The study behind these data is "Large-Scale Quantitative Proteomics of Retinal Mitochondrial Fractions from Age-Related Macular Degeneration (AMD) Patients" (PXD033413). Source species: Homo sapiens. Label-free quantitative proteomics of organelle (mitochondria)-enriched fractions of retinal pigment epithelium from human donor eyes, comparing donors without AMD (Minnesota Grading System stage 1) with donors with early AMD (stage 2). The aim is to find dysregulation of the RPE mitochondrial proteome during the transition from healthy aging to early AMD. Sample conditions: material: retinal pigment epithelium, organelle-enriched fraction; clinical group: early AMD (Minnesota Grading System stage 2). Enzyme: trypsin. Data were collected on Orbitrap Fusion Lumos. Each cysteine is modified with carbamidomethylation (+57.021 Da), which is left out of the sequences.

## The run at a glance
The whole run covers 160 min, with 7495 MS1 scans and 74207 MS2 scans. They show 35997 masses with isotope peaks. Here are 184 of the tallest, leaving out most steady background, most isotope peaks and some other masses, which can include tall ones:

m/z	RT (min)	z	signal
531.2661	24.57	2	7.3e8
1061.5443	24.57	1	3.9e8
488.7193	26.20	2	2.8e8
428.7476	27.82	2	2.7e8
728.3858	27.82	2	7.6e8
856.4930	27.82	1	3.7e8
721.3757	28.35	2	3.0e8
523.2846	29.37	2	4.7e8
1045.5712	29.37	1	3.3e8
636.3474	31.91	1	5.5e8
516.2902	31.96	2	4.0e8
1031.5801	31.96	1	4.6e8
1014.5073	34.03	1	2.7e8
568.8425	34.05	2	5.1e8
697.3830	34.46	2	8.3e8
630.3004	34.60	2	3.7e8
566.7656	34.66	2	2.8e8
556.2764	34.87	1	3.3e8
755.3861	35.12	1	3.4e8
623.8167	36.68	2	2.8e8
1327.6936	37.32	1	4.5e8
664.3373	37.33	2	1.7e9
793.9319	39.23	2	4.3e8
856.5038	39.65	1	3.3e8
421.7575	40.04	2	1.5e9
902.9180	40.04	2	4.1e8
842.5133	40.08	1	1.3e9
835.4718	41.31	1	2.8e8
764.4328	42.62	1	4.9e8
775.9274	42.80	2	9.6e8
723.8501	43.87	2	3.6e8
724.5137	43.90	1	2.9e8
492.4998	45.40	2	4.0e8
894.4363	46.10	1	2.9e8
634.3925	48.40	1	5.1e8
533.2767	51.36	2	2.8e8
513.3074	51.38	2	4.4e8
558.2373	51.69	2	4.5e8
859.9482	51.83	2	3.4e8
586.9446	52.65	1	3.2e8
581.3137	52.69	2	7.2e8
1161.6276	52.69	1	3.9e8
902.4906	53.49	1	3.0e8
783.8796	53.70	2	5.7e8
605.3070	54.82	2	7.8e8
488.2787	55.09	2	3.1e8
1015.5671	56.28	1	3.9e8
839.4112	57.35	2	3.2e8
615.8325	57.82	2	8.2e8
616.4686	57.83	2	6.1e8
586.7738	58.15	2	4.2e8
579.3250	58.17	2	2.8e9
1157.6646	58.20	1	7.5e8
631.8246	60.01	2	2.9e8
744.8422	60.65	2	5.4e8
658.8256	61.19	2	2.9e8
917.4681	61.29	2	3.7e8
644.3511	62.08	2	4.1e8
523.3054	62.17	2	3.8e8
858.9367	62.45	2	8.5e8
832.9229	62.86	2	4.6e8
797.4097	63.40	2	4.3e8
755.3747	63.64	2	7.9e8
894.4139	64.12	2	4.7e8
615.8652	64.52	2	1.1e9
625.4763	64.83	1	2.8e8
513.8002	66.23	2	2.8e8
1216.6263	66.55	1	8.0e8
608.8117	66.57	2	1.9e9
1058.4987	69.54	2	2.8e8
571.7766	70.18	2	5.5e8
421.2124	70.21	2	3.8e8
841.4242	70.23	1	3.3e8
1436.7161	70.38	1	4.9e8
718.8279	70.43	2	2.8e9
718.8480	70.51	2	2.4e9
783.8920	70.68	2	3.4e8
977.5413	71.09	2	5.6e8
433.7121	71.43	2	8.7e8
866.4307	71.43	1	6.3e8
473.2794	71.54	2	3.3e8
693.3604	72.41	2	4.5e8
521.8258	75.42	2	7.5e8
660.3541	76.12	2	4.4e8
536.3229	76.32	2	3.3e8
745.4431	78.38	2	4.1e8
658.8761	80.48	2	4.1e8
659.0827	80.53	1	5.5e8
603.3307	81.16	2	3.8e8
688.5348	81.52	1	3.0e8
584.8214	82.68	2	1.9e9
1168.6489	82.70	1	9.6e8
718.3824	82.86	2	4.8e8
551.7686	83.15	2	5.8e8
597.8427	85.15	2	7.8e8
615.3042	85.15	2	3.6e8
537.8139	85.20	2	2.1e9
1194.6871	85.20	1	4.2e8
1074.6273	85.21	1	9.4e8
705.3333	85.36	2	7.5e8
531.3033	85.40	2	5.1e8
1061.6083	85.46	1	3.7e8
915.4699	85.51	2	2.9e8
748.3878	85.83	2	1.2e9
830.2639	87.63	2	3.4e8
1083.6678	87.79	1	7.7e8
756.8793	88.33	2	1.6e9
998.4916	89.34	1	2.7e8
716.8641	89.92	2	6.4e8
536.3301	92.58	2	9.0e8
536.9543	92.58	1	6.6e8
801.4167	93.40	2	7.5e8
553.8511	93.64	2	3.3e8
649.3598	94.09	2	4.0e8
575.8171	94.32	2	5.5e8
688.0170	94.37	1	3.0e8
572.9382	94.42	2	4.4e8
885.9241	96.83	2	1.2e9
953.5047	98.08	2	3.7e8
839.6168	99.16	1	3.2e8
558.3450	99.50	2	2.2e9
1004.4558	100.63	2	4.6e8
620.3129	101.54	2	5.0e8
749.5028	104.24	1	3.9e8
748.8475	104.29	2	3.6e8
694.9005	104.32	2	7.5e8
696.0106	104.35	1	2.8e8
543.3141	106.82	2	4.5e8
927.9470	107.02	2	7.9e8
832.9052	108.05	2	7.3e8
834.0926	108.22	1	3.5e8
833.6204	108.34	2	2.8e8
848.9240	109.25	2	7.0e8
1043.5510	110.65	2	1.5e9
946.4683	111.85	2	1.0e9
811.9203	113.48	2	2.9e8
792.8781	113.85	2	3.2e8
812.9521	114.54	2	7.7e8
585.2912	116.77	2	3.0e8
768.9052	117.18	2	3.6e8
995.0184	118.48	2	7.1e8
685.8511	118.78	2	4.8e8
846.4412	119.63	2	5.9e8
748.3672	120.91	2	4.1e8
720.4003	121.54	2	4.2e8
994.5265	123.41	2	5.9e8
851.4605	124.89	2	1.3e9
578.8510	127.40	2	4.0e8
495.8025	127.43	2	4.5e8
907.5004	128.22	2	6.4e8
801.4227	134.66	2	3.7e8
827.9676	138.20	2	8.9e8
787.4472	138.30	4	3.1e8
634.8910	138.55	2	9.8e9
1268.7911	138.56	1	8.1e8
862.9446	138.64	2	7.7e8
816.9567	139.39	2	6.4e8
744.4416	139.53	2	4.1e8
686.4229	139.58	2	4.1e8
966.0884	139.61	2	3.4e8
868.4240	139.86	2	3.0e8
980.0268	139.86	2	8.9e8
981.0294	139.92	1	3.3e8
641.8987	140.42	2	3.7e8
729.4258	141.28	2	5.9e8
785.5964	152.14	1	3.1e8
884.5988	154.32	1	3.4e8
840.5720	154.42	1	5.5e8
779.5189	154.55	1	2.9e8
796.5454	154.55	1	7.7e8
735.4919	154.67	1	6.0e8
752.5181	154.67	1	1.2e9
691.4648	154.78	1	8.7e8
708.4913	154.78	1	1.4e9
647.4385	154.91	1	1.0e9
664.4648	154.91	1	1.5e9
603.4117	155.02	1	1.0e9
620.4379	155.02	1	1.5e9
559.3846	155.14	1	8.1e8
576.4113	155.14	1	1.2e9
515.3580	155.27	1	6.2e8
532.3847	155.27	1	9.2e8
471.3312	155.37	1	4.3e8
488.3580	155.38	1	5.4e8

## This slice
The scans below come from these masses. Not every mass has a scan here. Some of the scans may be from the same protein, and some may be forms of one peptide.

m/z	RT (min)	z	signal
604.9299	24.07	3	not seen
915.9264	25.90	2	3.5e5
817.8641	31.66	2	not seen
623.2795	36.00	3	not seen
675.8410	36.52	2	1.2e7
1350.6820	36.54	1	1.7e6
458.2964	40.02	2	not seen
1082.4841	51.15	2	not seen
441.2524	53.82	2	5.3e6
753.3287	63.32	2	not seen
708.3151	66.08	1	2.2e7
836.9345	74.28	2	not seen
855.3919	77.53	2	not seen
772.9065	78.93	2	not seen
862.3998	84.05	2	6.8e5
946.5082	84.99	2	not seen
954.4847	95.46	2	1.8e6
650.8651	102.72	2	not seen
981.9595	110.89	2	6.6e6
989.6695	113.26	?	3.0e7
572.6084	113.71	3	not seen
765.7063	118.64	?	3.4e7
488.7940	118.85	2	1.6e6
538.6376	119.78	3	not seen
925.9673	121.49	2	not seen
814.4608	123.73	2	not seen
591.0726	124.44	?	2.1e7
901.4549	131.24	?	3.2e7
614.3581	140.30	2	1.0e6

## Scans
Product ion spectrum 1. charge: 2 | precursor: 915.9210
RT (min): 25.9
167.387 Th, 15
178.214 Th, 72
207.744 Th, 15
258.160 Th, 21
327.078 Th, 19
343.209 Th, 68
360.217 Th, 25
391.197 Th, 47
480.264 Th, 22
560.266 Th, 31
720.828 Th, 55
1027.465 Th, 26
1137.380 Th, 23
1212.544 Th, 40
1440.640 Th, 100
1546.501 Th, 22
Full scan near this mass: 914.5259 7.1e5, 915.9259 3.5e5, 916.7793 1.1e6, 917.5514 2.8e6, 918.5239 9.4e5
Peak identities: y3 at 343.209 | y4 at 480.264 | y9 at 1027.465 | y11 at 1212.544 | y13 at 1440.640 | y13^2+ at 720.828 | b3 at 391.197 | b2-18 at 258.160
Peptide matches:
- KFDPMGQQTCSAHPAR (0.90)

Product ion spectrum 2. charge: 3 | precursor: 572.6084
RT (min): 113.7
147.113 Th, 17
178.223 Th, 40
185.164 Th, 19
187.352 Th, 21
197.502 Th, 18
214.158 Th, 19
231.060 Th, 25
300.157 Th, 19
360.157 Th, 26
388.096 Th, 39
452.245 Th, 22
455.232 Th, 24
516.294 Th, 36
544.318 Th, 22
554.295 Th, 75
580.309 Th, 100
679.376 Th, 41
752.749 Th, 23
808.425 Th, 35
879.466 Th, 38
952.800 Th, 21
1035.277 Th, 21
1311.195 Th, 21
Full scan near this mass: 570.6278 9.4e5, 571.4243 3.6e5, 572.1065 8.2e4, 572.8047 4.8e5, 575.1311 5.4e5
Peak identities: y1 at 147.113 | y4 at 452.245 | y6 at 580.309 | y7 at 679.376 | y8 at 808.425 | y9 at 879.466 | internal AEV at 300.157 | internal DMI at 360.157
Peptide matches:
- STTTSDMIAEVGAAFSK (0.90)

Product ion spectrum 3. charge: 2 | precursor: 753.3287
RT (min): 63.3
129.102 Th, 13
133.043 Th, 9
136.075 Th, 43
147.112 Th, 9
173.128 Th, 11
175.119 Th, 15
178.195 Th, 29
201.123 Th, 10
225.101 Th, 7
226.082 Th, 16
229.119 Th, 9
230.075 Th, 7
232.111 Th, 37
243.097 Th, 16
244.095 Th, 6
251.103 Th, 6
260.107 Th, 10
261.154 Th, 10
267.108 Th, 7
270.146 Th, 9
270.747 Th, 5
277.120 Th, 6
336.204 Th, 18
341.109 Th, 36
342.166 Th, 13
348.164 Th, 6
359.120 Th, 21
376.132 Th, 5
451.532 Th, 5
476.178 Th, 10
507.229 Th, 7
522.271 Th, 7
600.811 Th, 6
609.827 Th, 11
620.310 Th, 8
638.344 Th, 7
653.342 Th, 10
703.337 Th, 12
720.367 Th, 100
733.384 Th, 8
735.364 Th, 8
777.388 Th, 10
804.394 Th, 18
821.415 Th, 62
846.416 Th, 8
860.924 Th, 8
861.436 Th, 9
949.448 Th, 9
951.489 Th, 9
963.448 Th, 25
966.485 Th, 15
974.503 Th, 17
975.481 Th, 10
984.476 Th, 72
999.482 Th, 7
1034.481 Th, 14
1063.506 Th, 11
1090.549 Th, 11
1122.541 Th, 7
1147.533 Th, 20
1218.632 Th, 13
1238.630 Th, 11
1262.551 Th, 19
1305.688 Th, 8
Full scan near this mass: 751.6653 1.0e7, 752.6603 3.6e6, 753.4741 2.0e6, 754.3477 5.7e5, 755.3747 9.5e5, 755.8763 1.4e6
Peak identities: y1 at 175.119 | y4 at 522.271 | y6 at 720.367 | y7 at 821.415 | y8 at 984.476 | y9 at 1147.533 | y10 at 1262.551 | b2 at 244.095 | b3 at 359.120 | y6-17 at 703.337 | y7-17 at 804.394 | b2-18 at 226.082 | b3-18 at 341.109 | internal ND at 230.075 | immonium Y at 136.075
Peptide matches:
- ENDYYTPTGE(me)FR (0.70)
- ENDYYTPTGEFR(me) (0.10)

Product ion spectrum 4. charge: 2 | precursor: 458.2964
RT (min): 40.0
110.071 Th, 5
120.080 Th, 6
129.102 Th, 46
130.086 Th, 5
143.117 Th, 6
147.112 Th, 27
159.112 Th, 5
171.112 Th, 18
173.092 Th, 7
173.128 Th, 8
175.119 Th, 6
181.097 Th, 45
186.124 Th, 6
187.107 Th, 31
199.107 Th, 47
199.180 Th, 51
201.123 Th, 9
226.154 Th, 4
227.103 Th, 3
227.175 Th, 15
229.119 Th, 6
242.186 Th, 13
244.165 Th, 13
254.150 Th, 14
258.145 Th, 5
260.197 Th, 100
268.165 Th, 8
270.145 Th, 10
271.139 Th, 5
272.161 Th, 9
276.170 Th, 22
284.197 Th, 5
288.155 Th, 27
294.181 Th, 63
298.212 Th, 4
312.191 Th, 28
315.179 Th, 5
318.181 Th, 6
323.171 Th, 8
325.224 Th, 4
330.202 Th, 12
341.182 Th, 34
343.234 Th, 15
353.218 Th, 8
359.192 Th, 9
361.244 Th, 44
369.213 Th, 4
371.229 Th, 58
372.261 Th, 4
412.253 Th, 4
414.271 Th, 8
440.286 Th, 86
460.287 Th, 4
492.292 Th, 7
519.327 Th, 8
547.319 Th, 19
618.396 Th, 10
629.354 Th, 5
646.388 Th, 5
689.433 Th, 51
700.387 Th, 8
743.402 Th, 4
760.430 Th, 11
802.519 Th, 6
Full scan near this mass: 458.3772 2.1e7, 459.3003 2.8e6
Peak identities: y1 at 147.112 | y2 at 260.197 | y3 at 361.244 | b2 at 227.175 | y1-18 at 129.102 | y1-17 at 130.086 | y2-18 at 242.186 | y3-18 at 343.234 | a2 at 199.180
Peptide matches:
- IIVTQTIK (0.60)
Probably co-isolated: IIAVFKPK/2 at m/z 458.30, with y2 at 244.165 | b3 at 298.212 | y3 at 372.261 | y4 at 519.327 | y5 at 618.396 | y6 at 689.433 | y7 at 802.519

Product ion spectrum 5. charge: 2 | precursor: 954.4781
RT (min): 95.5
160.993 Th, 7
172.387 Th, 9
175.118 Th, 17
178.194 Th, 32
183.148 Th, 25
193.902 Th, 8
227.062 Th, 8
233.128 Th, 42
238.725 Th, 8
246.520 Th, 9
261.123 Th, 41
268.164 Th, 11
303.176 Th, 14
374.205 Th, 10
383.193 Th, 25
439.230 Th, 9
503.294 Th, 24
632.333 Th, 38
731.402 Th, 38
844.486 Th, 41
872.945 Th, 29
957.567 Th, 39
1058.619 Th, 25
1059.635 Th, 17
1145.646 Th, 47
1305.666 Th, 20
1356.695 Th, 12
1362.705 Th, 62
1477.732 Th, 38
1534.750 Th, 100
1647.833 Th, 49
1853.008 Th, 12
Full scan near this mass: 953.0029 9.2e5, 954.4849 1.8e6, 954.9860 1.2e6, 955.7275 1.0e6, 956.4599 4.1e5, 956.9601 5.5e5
Peak identities: y1 at 175.118 | y2 at 303.176 | y4 at 503.294 | y5 at 632.333 | y6 at 731.402 | y7 at 844.486 | y8 at 957.567 | y9 at 1058.619 | y10 at 1145.646 | y11 at 1305.666 | y12 at 1362.705 | y13 at 1477.732 | y14 at 1534.750 | y15 at 1647.833 | y16^2+ at 872.945 | b2 at 261.123 | b3 at 374.205 | a2 at 233.128 | internal PLG at 268.164 | internal PLGD at 383.193
Peptide matches:
- YPLGDGCSTLLVETVQR (0.99)

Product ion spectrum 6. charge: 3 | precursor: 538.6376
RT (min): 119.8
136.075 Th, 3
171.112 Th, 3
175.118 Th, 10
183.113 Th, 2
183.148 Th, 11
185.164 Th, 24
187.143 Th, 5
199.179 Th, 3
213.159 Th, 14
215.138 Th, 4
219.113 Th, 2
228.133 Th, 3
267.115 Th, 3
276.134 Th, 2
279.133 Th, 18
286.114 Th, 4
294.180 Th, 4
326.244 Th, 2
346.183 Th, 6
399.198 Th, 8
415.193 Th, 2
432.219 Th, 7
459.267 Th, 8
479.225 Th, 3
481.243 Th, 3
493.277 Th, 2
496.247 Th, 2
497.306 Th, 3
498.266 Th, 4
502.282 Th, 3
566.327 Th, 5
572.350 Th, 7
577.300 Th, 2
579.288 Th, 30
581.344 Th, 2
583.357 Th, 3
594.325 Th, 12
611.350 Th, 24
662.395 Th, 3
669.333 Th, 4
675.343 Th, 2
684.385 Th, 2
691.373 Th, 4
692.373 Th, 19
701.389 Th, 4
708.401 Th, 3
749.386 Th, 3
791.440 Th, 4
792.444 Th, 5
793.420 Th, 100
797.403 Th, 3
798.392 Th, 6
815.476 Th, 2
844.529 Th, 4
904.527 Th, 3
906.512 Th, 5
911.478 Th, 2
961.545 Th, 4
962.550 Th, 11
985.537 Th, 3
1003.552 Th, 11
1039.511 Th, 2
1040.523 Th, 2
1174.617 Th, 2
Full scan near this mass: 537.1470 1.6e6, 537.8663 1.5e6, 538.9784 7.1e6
Peak identities: y1 at 175.118 | y3 at 432.219 | y4 at 579.288 | y5 at 692.373 | y6 at 793.420 | y7 at 906.512 | y8 at 1003.552 | y8^2+ at 502.282 | y10 at 1174.617 | b2 at 213.159 | b3 at 326.244 | b5 at 497.306 | b6 at 611.350 | b7 at 708.401 | y3-17 at 415.193 | y5-17 at 675.343 | y8-18 at 985.537 | y8-18^2+ at 493.277 | b6-17 at 594.325 | b7-17 at 691.373 | b9-18 at 904.527 | a2 at 185.164 | a6 at 583.357 | internal IT-28 at 187.143 | internal IT at 215.138 | internal IN at 228.133 | internal FQ at 276.134 | internal NGN at 286.114 | internal INGN at 399.198
Peptide matches:
- LVINGNPITIFQER (0.99)

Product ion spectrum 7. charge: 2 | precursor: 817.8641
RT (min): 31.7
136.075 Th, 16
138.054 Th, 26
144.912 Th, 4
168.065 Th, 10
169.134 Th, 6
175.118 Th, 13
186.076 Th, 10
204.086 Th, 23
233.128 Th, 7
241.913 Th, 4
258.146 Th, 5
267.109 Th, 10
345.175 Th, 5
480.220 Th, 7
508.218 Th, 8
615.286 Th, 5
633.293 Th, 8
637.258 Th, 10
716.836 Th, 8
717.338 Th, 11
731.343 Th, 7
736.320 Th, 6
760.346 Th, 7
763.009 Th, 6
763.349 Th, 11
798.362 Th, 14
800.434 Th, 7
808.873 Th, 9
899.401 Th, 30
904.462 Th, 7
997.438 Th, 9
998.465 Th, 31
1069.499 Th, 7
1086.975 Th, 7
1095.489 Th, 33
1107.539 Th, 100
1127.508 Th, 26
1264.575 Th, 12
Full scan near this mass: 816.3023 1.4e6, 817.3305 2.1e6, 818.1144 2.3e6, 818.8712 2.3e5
Peak identities: y1 at 175.118 | y8 at 798.362 | y9 at 899.401 | y10 at 998.465 | y11 at 1127.508 | y12 at 1264.575 | y14^2+ at 716.836 | y15^2+ at 760.346 | b5 at 508.218 | b6 at 637.258 | b7 at 736.320 | b12 at 1095.489 | a5 at 480.220 | precursor-18^2+ at 808.873 | internal VTG at 258.146 | internal HE at 267.109 | internal VTGS at 345.175 | immonium Y at 136.075 | y14^2+ isotope at 717.338
Peptide matches:
- DSPAHEVTGSGGAYMR (0.99)

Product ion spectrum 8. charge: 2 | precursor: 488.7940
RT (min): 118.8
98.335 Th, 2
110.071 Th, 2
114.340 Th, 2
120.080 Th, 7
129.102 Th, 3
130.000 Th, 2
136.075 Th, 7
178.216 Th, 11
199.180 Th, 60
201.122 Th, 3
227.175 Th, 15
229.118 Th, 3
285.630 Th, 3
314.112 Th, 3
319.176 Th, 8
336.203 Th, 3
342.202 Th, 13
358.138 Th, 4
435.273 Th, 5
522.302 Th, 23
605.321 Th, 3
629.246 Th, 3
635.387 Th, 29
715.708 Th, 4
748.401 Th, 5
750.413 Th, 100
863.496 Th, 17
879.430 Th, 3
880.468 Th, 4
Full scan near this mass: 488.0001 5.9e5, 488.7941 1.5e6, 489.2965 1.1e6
Peak identities: y3 at 435.273 | y4 at 522.302 | y6 at 750.413 | y7 at 863.496 | b2 at 227.175 | a2 at 199.180 | internal SL at 201.122 | internal VE at 229.118 | internal LVE at 342.202 | immonium F at 120.080
Peptide matches:
- LLVESLFR (0.98)

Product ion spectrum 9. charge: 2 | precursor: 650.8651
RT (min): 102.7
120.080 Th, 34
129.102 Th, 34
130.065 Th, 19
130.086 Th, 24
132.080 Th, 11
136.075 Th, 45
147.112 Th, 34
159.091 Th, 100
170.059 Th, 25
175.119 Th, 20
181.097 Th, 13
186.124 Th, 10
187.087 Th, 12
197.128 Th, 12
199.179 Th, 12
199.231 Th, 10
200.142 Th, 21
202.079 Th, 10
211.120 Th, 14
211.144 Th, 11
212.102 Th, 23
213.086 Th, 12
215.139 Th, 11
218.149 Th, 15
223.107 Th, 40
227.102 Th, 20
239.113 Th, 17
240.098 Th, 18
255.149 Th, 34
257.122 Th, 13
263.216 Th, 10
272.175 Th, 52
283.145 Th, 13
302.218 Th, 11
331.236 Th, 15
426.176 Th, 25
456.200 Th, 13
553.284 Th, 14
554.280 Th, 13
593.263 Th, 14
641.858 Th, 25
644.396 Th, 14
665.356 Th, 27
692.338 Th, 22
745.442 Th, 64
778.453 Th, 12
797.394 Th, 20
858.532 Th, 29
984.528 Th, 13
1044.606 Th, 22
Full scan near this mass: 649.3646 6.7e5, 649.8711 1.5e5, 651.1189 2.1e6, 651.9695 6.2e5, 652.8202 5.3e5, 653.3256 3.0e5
Peak identities: y1 at 147.112 | y2 at 218.149 | y3 at 331.236 | y6 at 644.396 | y7 at 745.442 | y8 at 858.532 | y9 at 1044.606 | b2 at 257.122 | y1-18 at 129.102 | y1-17 at 130.086 | b2-18 at 239.113 | b2-17 at 240.098 | b3-17 at 426.176 | precursor-18^2+ at 641.858 | immonium W at 159.091
Peptide matches:
- QQWITALELAK (0.99)

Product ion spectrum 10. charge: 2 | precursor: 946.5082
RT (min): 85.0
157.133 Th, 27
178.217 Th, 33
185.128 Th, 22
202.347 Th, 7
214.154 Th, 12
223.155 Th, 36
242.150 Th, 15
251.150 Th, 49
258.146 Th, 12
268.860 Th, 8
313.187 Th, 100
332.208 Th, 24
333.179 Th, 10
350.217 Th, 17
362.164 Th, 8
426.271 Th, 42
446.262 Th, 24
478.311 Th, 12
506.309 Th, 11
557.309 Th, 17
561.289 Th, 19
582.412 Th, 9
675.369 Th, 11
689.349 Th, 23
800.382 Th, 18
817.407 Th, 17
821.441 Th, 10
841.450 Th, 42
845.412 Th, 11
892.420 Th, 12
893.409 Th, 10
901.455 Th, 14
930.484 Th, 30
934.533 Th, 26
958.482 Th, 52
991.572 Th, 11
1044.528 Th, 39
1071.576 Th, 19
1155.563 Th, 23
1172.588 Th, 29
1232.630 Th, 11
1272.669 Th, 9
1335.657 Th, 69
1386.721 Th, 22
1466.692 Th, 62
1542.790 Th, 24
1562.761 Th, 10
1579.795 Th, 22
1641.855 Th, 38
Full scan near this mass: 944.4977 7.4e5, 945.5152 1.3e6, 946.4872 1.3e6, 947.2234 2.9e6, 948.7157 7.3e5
Peak identities: y3 at 333.179 | y4 at 446.262 | y6 at 675.369 | y8 at 901.455 | y9 at 958.482 | y10 at 1071.576 | y13 at 1386.721 | y15 at 1542.790 | y16 at 1641.855 | b2 at 251.150 | b3 at 350.217 | b5 at 506.309 | b8 at 821.441 | b9 at 934.533 | b10 at 991.572 | y2-18 at 258.146 | b3-18 at 332.208 | a2 at 223.155 | a5 at 478.311
Peptide matches:
- HLVGVDSLIGPETQIGEK (0.99)
Probably co-isolated: AIQIMYQNLQQDGLEK/2 at m/z 946.48, with b2 at 185.128 | b3 at 313.187 | b4 at 426.271 | b5 at 557.309 | y5 at 561.289 | y6 at 689.349 | y7 at 817.407 | y8 at 930.484 | y9 at 1044.528 | y10 at 1172.588 | y11 at 1335.657 | y12 at 1466.692

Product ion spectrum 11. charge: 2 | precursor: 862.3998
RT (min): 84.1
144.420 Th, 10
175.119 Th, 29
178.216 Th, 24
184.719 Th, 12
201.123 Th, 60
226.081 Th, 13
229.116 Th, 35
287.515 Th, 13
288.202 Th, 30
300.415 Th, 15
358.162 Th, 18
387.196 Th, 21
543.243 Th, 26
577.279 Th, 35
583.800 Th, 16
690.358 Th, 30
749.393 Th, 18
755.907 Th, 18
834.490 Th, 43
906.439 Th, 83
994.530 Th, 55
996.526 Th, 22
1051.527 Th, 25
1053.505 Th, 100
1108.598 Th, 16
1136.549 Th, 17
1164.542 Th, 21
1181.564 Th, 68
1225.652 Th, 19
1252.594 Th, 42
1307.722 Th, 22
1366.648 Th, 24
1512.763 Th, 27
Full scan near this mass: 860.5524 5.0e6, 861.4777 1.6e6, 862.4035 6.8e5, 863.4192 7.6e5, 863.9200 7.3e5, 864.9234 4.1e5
Peak identities: y1 at 175.119 | y4 at 577.279 | y5 at 690.358 | y7 at 906.439 | y8 at 1053.505 | y9 at 1181.564 | y10 at 1252.594 | y11 at 1366.648 | b2 at 229.116 | b3 at 358.162 | b5 at 543.243 | y9-17 at 1164.542 | a2 at 201.123
Peptide matches:
- DLENAQFSEIQME(me)R (0.85)

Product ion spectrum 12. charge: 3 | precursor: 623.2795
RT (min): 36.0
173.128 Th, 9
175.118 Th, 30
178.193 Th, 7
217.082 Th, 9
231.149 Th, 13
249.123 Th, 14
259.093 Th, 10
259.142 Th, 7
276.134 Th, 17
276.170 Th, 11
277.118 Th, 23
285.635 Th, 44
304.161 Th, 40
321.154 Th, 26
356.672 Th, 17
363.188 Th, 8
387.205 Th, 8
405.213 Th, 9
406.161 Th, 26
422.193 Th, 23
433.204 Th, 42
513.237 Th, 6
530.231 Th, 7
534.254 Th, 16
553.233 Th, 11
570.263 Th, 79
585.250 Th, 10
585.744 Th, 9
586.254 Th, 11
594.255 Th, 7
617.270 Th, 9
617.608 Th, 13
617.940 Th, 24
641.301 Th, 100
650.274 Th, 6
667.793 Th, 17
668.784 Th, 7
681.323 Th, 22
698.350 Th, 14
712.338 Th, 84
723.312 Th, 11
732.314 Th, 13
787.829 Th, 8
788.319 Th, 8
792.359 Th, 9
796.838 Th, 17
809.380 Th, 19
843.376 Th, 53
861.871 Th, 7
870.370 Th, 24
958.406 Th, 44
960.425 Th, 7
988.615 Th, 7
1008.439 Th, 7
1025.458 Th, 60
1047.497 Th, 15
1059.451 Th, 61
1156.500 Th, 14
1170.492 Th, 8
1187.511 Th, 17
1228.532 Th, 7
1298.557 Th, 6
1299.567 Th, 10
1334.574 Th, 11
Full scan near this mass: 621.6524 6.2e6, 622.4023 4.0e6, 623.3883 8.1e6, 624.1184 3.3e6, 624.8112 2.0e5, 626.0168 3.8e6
Peak identities: y1 at 175.118 | y2 at 304.161 | y3 at 433.204 | y4 at 570.263 | y4^2+ at 285.635 | y5 at 641.301 | y5^2+ at 321.154 | y6 at 712.338 | y6^2+ at 356.672 | y7 at 843.376 | y7^2+ at 422.193 | y8 at 958.406 | y9 at 1059.451 | y9^2+ at 530.231 | y10 at 1187.511 | y10^2+ at 594.255 | y11 at 1334.574 | y11^2+ at 667.793 | y12^2+ at 732.314 | y13^2+ at 796.838 | y14^2+ at 870.370 | b2 at 276.170 | b3 at 405.213 | b4 at 534.254 | b5 at 681.323 | b6 at 809.380 | b8 at 1025.458 | b8^2+ at 513.237 | b9 at 1156.500 | b11 at 1298.557 | y4-17 at 553.233 | y4-17^2+ at 277.118 | y10-17 at 1170.492 | y10-18^2+ at 585.250 | y10-17^2+ at 585.744 | y12-18^2+ at 723.312 | y13-18^2+ at 787.829 | y13-17^2+ at 788.319 | b2-17 at 259.142 | b3-18 at 387.205 | b6-17 at 792.359 | b8-17 at 1008.439 | precursor-18^3+ at 617.270 | precursor-17^3+ at 617.608 | internal TD at 217.082 | internal EE at 259.093 | internal FQ at 276.134 | internal FEE at 406.161 | precursor-17^3+ isotope at 617.940
Peptide matches:
- KFEEFQTDMAAHEER (0.99)

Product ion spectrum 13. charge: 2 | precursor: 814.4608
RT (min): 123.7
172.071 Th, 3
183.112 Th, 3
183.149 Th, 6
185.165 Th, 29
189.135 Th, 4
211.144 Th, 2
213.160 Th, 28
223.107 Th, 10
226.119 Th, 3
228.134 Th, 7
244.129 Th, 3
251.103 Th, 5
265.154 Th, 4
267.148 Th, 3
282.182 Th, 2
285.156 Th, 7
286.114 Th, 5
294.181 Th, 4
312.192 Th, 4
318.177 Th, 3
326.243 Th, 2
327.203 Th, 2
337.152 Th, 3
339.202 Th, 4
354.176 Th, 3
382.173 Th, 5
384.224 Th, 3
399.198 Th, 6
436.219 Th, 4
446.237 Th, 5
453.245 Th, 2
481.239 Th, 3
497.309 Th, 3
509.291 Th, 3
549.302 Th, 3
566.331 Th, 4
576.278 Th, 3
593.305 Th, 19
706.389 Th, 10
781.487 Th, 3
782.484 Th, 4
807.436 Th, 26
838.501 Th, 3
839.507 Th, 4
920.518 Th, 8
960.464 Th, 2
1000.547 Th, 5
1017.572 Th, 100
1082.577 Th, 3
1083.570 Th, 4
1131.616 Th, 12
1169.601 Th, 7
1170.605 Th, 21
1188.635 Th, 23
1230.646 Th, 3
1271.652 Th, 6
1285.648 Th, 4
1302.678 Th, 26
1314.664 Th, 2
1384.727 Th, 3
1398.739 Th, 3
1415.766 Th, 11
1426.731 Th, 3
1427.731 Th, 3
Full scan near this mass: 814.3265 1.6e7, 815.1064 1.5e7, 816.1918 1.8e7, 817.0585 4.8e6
Relative to scan 6, the neutral mass is about 14.02 Da heavier. The peaks in common include scan 6's b2, b3 and b5. Moved by the same mass: that scan's y1 to 189.135, y3 to 446.237, y4 to 593.305, y5 to 706.389, y6 to 807.436.
Peak identities: y1 at 189.135 | y2 at 318.177 | y3 at 446.237 | y4 at 593.305 | y5 at 706.389 | y6 at 807.436 | y7 at 920.518 | y8 at 1017.572 | y8^2+ at 509.291 | y9 at 1131.616 | y10 at 1188.635 | y11 at 1302.678 | y12 at 1415.766 | b2 at 213.160 | b3 at 326.243 | b5 at 497.309 | y4-17 at 576.278 | y8-17 at 1000.547 | y11-17 at 1285.648 | y12-17 at 1398.739 | a2 at 185.165 | internal NG at 172.071 | internal PI-28 at 183.149 | internal PI at 211.144 | internal IN at 228.134 | internal ING at 285.156 | internal NGN at 286.114 | internal PIT-18 at 294.181 | internal PIT at 312.192 | internal VIN at 327.203 | internal VING at 384.224 | internal INGN at 399.198
Peptide matches:
- LVINGNPITIFQER(me) (0.85)

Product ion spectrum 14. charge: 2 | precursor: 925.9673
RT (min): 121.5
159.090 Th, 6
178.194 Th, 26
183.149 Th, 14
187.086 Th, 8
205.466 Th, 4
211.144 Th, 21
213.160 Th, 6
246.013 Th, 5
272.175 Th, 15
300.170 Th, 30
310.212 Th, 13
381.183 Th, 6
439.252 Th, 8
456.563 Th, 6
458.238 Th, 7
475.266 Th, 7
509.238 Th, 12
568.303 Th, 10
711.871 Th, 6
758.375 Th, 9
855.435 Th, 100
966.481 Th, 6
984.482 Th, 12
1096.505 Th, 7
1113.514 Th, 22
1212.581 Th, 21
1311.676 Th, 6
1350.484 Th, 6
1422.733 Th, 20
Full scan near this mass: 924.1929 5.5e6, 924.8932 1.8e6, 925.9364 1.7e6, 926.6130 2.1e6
Peak identities: nothing assigned
Peptide matches: no reliable match

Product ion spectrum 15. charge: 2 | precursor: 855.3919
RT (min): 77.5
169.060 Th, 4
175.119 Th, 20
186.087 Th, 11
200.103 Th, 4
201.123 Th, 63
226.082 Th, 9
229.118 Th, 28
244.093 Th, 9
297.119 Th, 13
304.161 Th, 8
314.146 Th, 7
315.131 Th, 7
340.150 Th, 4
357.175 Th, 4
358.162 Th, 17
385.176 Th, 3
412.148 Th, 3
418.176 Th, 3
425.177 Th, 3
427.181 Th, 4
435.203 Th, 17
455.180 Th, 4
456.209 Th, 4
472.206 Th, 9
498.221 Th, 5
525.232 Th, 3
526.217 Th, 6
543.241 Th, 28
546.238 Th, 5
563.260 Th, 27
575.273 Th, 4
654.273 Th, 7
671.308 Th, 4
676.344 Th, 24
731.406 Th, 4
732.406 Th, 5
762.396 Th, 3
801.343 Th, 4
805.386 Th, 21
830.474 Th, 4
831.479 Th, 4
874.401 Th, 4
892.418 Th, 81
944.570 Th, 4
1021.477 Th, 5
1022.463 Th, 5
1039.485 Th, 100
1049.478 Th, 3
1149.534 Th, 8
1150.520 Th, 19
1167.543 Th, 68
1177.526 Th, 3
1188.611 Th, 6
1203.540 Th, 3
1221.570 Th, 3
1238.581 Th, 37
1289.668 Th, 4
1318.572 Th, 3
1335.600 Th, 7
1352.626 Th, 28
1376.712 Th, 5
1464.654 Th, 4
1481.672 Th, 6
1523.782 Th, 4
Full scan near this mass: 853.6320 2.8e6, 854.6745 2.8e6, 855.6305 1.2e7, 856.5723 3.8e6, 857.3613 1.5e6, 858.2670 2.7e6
Against scan 11, this peptide measures about 14.02 Da lighter. Recurring here: scan 11's b2, b3, b5 and y1. Shifted by that mass: that scan's y4 to 563.260, y5 to 676.344, y7 to 892.418, y8 to 1039.485, y9 to 1167.543.
Peak identities: y1 at 175.119 | y2 at 304.161 | y3 at 435.203 | y4 at 563.260 | y5 at 676.344 | y6 at 805.386 | y7 at 892.418 | y8 at 1039.485 | y9 at 1167.543 | y10 at 1238.581 | y11 at 1352.626 | y12 at 1481.672 | b2 at 229.118 | b3 at 358.162 | b4 at 472.206 | b5 at 543.241 | y3-17 at 418.176 | y4-17 at 546.238 | y7-18 at 874.401 | y8-18 at 1021.477 | y8-17 at 1022.463 | y9-18 at 1149.534 | y9-17 at 1150.520 | y9-18^2+ at 575.273 | y11-17 at 1335.600 | y12-17 at 1464.654 | b3-18 at 340.150 | b4-17 at 455.180 | b5-18 at 525.232 | b5-17 at 526.217 | b6-17 at 654.273 | b7-17 at 801.343 | a2 at 201.123 | internal NA at 186.087 | internal AQ at 200.103 | internal EN-18 at 226.082 | internal EN at 244.093 | internal ENA-18 at 297.119 | internal NAQ at 314.146 | internal ENA at 315.131 | internal LEN at 357.175
Peptide matches:
- DLENAQFSEIQMER (0.99)

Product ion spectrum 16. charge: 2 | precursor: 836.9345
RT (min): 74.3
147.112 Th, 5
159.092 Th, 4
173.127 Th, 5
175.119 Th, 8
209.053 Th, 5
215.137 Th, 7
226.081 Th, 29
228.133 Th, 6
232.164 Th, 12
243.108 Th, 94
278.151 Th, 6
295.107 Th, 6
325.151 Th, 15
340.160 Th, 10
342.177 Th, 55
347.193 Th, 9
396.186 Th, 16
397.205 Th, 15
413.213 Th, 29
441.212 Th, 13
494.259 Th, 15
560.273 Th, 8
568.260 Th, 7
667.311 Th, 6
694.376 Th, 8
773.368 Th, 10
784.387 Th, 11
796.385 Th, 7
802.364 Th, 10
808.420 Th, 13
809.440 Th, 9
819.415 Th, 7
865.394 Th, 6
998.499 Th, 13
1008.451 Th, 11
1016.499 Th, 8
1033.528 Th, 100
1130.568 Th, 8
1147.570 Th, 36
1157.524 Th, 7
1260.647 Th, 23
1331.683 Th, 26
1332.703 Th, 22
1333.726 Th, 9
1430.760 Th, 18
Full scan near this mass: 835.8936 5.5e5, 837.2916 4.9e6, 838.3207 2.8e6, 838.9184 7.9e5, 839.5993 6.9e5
Peak identities: nothing assigned
Peptide matches: none found

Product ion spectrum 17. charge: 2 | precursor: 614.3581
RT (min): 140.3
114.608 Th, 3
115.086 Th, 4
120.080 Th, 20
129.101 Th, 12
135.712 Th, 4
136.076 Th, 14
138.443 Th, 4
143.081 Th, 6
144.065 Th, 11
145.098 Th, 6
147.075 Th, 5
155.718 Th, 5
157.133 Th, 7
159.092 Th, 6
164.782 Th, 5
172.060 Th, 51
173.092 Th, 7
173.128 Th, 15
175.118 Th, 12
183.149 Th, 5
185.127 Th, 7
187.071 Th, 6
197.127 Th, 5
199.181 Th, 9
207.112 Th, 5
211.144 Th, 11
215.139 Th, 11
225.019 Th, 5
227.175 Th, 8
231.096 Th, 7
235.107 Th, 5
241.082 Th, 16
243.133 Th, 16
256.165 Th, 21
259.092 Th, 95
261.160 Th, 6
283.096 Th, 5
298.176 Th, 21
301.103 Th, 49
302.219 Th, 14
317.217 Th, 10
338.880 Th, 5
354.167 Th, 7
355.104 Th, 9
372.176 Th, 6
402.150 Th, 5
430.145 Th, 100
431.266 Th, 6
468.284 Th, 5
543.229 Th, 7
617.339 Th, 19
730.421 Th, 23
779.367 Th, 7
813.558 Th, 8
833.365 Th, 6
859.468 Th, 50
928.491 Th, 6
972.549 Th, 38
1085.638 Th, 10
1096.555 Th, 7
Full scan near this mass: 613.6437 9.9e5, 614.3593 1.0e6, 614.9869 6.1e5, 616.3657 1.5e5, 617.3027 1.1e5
Peak identities: y1 at 175.118 | y3 at 431.266 | y4 at 617.339 | y5 at 730.421 | y6 at 859.468 | y7 at 972.549 | y8 at 1085.638 | b2 at 143.081 | b3 at 256.165 | a2 at 115.086 | immonium W at 159.092
Peptide matches:
- AALLELWE(me)LR (0.50)
- AALLELWELR(me) (0.30)

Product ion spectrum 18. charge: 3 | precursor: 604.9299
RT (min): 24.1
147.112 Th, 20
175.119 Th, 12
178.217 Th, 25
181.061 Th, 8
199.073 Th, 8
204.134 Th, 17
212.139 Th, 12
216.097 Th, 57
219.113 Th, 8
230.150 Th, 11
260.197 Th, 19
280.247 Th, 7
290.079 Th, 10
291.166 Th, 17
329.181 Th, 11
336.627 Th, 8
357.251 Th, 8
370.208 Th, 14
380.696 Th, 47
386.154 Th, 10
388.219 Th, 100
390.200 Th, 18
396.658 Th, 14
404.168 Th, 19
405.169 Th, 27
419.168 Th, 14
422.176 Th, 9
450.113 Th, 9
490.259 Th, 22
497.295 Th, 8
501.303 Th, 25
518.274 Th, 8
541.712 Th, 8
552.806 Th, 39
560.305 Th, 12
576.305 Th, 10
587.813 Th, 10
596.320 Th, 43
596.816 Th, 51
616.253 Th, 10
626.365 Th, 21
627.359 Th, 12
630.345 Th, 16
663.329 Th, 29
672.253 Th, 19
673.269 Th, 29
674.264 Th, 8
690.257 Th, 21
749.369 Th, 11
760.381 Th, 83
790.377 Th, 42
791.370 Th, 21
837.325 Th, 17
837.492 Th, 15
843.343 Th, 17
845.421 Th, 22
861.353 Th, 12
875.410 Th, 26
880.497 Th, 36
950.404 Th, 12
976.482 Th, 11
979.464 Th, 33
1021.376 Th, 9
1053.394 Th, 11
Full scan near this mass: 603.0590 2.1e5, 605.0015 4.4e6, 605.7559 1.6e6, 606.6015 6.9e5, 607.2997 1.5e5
Peak identities: y1 at 147.112 | y3 at 390.200 | y5 at 576.305 | y6 at 663.329 | y7 at 760.381 | y7^2+ at 380.696 | y8 at 875.410 | b3 at 404.168 | b6 at 690.257 | b7 at 837.325 | b7^2+ at 419.168 | b9 at 1053.394 | b3-18 at 386.154 | b6-18 at 672.253 | b6-18^2+ at 336.627
Peptide matches:
- EHHN(deam)GNFTDPSSVNEK (0.70)
- EHHNGN(deam)FTDPSSVNEK (0.25)

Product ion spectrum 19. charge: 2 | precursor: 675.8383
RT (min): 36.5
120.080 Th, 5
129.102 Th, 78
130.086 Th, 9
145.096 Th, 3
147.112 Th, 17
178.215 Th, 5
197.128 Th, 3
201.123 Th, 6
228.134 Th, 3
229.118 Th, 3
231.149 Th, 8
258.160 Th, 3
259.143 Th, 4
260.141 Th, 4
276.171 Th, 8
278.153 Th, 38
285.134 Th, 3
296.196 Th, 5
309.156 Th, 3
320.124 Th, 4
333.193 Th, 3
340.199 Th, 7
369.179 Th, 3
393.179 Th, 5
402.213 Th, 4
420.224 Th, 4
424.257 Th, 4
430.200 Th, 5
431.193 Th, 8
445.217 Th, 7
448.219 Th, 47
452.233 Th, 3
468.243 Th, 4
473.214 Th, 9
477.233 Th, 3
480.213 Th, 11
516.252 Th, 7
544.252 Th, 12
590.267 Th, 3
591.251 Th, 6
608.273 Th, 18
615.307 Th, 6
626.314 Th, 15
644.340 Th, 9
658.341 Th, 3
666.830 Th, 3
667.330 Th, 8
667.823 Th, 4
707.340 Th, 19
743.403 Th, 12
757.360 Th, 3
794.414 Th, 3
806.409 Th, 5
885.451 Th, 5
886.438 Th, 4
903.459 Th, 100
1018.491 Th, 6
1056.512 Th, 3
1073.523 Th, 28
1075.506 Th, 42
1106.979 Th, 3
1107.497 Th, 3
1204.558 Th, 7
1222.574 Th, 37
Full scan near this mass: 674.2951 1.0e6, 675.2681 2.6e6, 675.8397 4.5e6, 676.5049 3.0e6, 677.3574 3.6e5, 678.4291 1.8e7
Peak identities: y1 at 147.112 | y2 at 278.153 | y3 at 393.179 | y4 at 480.213 | y5 at 608.273 | y6 at 707.340 | y7 at 806.409 | y8 at 903.459 | y8^2+ at 452.233 | y9 at 1018.491 | y10 at 1075.506 | y11 at 1222.574 | b2 at 276.171 | b3 at 333.193 | b4 at 448.219 | b6 at 644.340 | b7 at 743.403 | b10 at 1073.523 | b11 at 1204.558 | y1-18 at 129.102 | y1-17 at 130.086 | y2-18 at 260.141 | y5-18 at 590.267 | y5-17 at 591.251 | y8-18 at 885.451 | y8-17 at 886.438 | b2-18 at 258.160 | b2-17 at 259.143 | b4-17 at 431.193 | b10-17 at 1056.512 | a4 at 420.224 | precursor-18^2+ at 666.830 | precursor-17^2+ at 667.330 | internal PV at 197.128 | internal VQ at 228.134 | internal PVV at 296.196 | internal FGD at 320.124 | internal GDPV at 369.179 | internal PVVQ at 424.257 | internal PVVQSD at 626.314 | immonium F at 120.080
Peptide matches:
- KFGDPVVQSDMK (0.99)

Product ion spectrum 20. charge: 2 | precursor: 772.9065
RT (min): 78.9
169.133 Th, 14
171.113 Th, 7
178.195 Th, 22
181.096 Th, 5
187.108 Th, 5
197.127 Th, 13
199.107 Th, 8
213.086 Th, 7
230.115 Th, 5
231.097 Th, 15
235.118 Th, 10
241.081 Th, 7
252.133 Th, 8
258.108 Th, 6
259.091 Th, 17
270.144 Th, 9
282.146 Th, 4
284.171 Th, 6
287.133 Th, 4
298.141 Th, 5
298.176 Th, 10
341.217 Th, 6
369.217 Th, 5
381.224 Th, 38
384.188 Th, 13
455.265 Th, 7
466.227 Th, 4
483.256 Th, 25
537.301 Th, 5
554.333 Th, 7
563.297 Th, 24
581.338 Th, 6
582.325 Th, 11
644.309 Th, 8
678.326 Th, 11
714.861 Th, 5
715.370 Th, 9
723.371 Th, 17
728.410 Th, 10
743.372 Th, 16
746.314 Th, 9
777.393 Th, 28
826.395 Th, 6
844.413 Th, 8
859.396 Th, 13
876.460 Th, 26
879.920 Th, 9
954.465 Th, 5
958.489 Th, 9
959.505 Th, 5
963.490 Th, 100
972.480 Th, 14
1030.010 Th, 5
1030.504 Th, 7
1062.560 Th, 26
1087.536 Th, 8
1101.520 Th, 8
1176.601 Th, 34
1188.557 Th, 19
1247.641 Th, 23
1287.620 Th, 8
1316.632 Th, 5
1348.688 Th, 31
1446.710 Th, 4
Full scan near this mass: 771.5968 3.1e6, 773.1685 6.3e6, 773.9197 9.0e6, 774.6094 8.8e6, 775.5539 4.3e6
Peak identities: y4 at 563.297 | y5 at 678.326 | y6 at 777.393 | y7 at 876.460 | y8 at 963.490 | y9 at 1062.560 | y10 at 1176.601 | y11 at 1247.641 | y12 at 1348.688 | y13^2+ at 723.371 | b2 at 197.127 | b3 at 298.176 | b4 at 369.217 | b5 at 483.256 | b6 at 582.325 | y13-17^2+ at 714.861 | b5-17 at 466.227 | a2 at 169.133 | a4 at 341.217 | a5 at 455.265 | a6 at 554.333 | internal PT-28 at 171.113 | internal PT-18 at 181.096 | internal VS at 187.108 | internal PT at 199.107 | internal PTA-18 at 252.133 | internal PTA at 270.144 | internal TAN at 287.133 | internal PTAN at 384.188 | y13-17^2+ isotope at 715.370
Peptide matches:
- VPTANVSVVDLTCR(me) (0.85)

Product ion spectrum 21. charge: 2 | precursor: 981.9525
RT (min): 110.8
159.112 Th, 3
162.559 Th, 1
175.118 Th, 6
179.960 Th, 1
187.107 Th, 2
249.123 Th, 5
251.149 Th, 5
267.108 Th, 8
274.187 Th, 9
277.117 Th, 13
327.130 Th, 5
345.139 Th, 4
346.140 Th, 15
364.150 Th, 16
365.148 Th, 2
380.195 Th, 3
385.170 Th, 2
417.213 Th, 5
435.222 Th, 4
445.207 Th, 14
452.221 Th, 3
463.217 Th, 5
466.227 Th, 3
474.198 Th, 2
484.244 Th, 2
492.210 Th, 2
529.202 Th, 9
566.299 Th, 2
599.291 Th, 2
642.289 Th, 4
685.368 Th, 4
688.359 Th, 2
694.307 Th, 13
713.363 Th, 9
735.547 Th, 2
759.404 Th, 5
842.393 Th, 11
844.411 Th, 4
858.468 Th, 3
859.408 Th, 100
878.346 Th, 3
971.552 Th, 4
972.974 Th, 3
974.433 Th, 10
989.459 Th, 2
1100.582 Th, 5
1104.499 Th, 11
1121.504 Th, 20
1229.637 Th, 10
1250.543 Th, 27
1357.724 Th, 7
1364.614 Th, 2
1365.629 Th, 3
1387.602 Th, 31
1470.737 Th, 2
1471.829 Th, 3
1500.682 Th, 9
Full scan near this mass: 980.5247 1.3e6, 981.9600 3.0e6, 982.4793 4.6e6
Peak identities: y1 at 175.118 | y3 at 452.221 | y4 at 599.291 | y6 at 859.408 | y7 at 974.433 | y8 at 1121.504 | y9 at 1250.543 | y10 at 1387.602 | y10^2+ at 694.307 | y11 at 1500.682 | b2 at 277.117 | b3 at 364.150 | b4 at 463.217 | b6 at 713.363 | b7 at 842.393 | b9 at 1104.499 | b11 at 1364.614 | b3-18 at 346.140 | b4-18 at 445.207 | a2 at 249.123 | a4 at 435.222 | a6 at 685.368 | internal SV-28 at 159.112 | internal SV at 187.107 | internal IH at 251.149 | internal HE at 267.108 | internal HEFD at 529.202 | b11 isotope at 1365.629
Peptide matches:
- FESVIHEFDPYFNYR (0.99)

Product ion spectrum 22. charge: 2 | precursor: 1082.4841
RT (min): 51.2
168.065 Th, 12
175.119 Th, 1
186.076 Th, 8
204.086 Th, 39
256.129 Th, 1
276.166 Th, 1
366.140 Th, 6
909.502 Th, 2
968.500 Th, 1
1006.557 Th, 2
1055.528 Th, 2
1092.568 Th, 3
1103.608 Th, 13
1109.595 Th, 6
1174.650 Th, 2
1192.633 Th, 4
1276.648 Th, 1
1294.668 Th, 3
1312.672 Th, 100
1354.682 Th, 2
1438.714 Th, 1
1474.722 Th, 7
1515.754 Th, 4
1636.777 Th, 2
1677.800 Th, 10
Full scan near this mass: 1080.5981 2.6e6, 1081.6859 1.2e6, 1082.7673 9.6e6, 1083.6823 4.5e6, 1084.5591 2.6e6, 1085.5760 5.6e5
Peak identities: y1 at 175.119 | y2 at 276.166 | HexNAc-2H2O oxonium at 168.065 | HexNAc-H2O oxonium at 186.076 | HexNAc oxonium at 204.086 | HexHexNAc oxonium at 366.140 | Y0 at 1109.595 | Y1 at 1312.672 | Y2 at 1515.754 | Y3 at 1677.800
Peptide matches:
- YKSDLN(HexNAc2Hex4)LTR (0.90)

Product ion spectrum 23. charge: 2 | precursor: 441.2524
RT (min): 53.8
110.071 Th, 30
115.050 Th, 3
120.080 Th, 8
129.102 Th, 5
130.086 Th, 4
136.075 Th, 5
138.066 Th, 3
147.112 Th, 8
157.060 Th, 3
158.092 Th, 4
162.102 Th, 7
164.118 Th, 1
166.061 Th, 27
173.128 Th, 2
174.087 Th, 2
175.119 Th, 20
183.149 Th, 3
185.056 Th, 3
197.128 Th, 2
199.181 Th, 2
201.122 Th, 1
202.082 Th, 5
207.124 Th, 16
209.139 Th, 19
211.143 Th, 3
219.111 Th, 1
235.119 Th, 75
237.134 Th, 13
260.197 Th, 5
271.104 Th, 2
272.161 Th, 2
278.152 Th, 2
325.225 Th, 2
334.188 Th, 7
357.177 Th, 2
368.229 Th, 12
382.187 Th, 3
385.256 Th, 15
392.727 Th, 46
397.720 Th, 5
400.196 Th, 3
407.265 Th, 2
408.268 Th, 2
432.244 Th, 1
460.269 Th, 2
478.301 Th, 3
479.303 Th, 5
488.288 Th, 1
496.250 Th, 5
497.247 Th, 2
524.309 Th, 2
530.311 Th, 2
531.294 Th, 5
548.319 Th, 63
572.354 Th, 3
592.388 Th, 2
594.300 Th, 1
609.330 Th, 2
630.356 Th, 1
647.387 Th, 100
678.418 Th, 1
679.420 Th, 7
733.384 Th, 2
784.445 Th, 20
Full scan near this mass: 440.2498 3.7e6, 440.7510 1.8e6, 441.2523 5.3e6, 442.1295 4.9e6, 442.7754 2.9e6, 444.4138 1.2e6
Peak identities: y1 at 175.119 | y3 at 385.256 | y4 at 548.319 | y5 at 647.387 | y6 at 784.445 | y6^2+ at 392.727 | b2 at 235.119 | b3 at 334.188 | b4 at 497.247 | b5 at 594.300 | y1-17 at 158.092 | y3-17 at 368.229 | y4-18 at 530.311 | y4-17 at 531.294 | y5-17 at 630.356 | a2 at 207.124 | precursor-18^2+ at 432.244 | internal PI-28 at 183.149 | internal HV-28 at 209.139 | internal PI at 211.143 | internal HV at 237.134 | internal HVY at 400.196 | immonium H at 110.071 | immonium Y at 136.075
Peptide matches:
- PHVYPIR (0.99)

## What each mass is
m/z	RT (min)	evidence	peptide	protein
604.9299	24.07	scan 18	EHHN(deam)GNFTDPSSVNEK (site uncertain)	VMP1
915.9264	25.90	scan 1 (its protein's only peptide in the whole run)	KFDPMGQQTCSAHPAR	NOP10 (rests on one peptide)
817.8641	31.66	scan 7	DSPAHEVTGSGGAYMR	SLC29A4
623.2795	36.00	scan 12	KFEEFQTDMAAHEER	SPTAN1
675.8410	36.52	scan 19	KFGDPVVQSDMK	HSPA1A
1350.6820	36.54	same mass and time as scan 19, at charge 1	KFGDPVVQSDMK	HSPA1A
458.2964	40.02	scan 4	IIVTQTIK (uncertain)	DDX60, if the peptide is right
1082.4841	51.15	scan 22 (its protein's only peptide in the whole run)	YKSDLN(HexNAc2Hex4)LTR	NRAP (rests on one peptide)
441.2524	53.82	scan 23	PHVYPIR	SLC27A1
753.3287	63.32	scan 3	ENDYYTPTGE(me)FR (uncertain)	STT3A, if the peptide is right
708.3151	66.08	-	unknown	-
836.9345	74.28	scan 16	unknown	-
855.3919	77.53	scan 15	DLENAQFSEIQMER	TMT1B
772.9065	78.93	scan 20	VPTANVSVVDLTCR(me)	GAPDH
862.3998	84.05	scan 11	DLENAQFSEIQME(me)R	TMT1B
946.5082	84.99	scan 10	HLVGVDSLIGPETQIGEK	EIF2B3
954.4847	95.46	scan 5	YPLGDGCSTLLVETVQR	a variant or close relative of PITPNM2
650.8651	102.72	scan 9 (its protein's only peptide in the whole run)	QQWITALELAK	OSBP2 (rests on one peptide)
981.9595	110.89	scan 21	FESVIHEFDPYFNYR	STT3A
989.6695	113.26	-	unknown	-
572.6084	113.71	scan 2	STTTSDMIAEVGAAFSK	NAXD
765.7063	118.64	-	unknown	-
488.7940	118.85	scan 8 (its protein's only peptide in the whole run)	LLVESLFR	FSTL4 (rests on one peptide)
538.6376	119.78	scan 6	LVINGNPITIFQER	GAPDH
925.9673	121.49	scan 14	unknown	-
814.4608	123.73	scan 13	LVINGNPITIFQER(me)	GAPDH
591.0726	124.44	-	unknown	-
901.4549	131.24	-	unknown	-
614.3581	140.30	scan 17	AALLELWE(me)LR (uncertain)	SPTAN1, if the peptide is right

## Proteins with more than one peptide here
- Scans 6, 13 and 20: 2 peptides of Glyceraldehyde-3-phosphate dehydrogenase (GAPDH, P04406). These scans cover residues 67-80 and 235-248 of its 335 residues.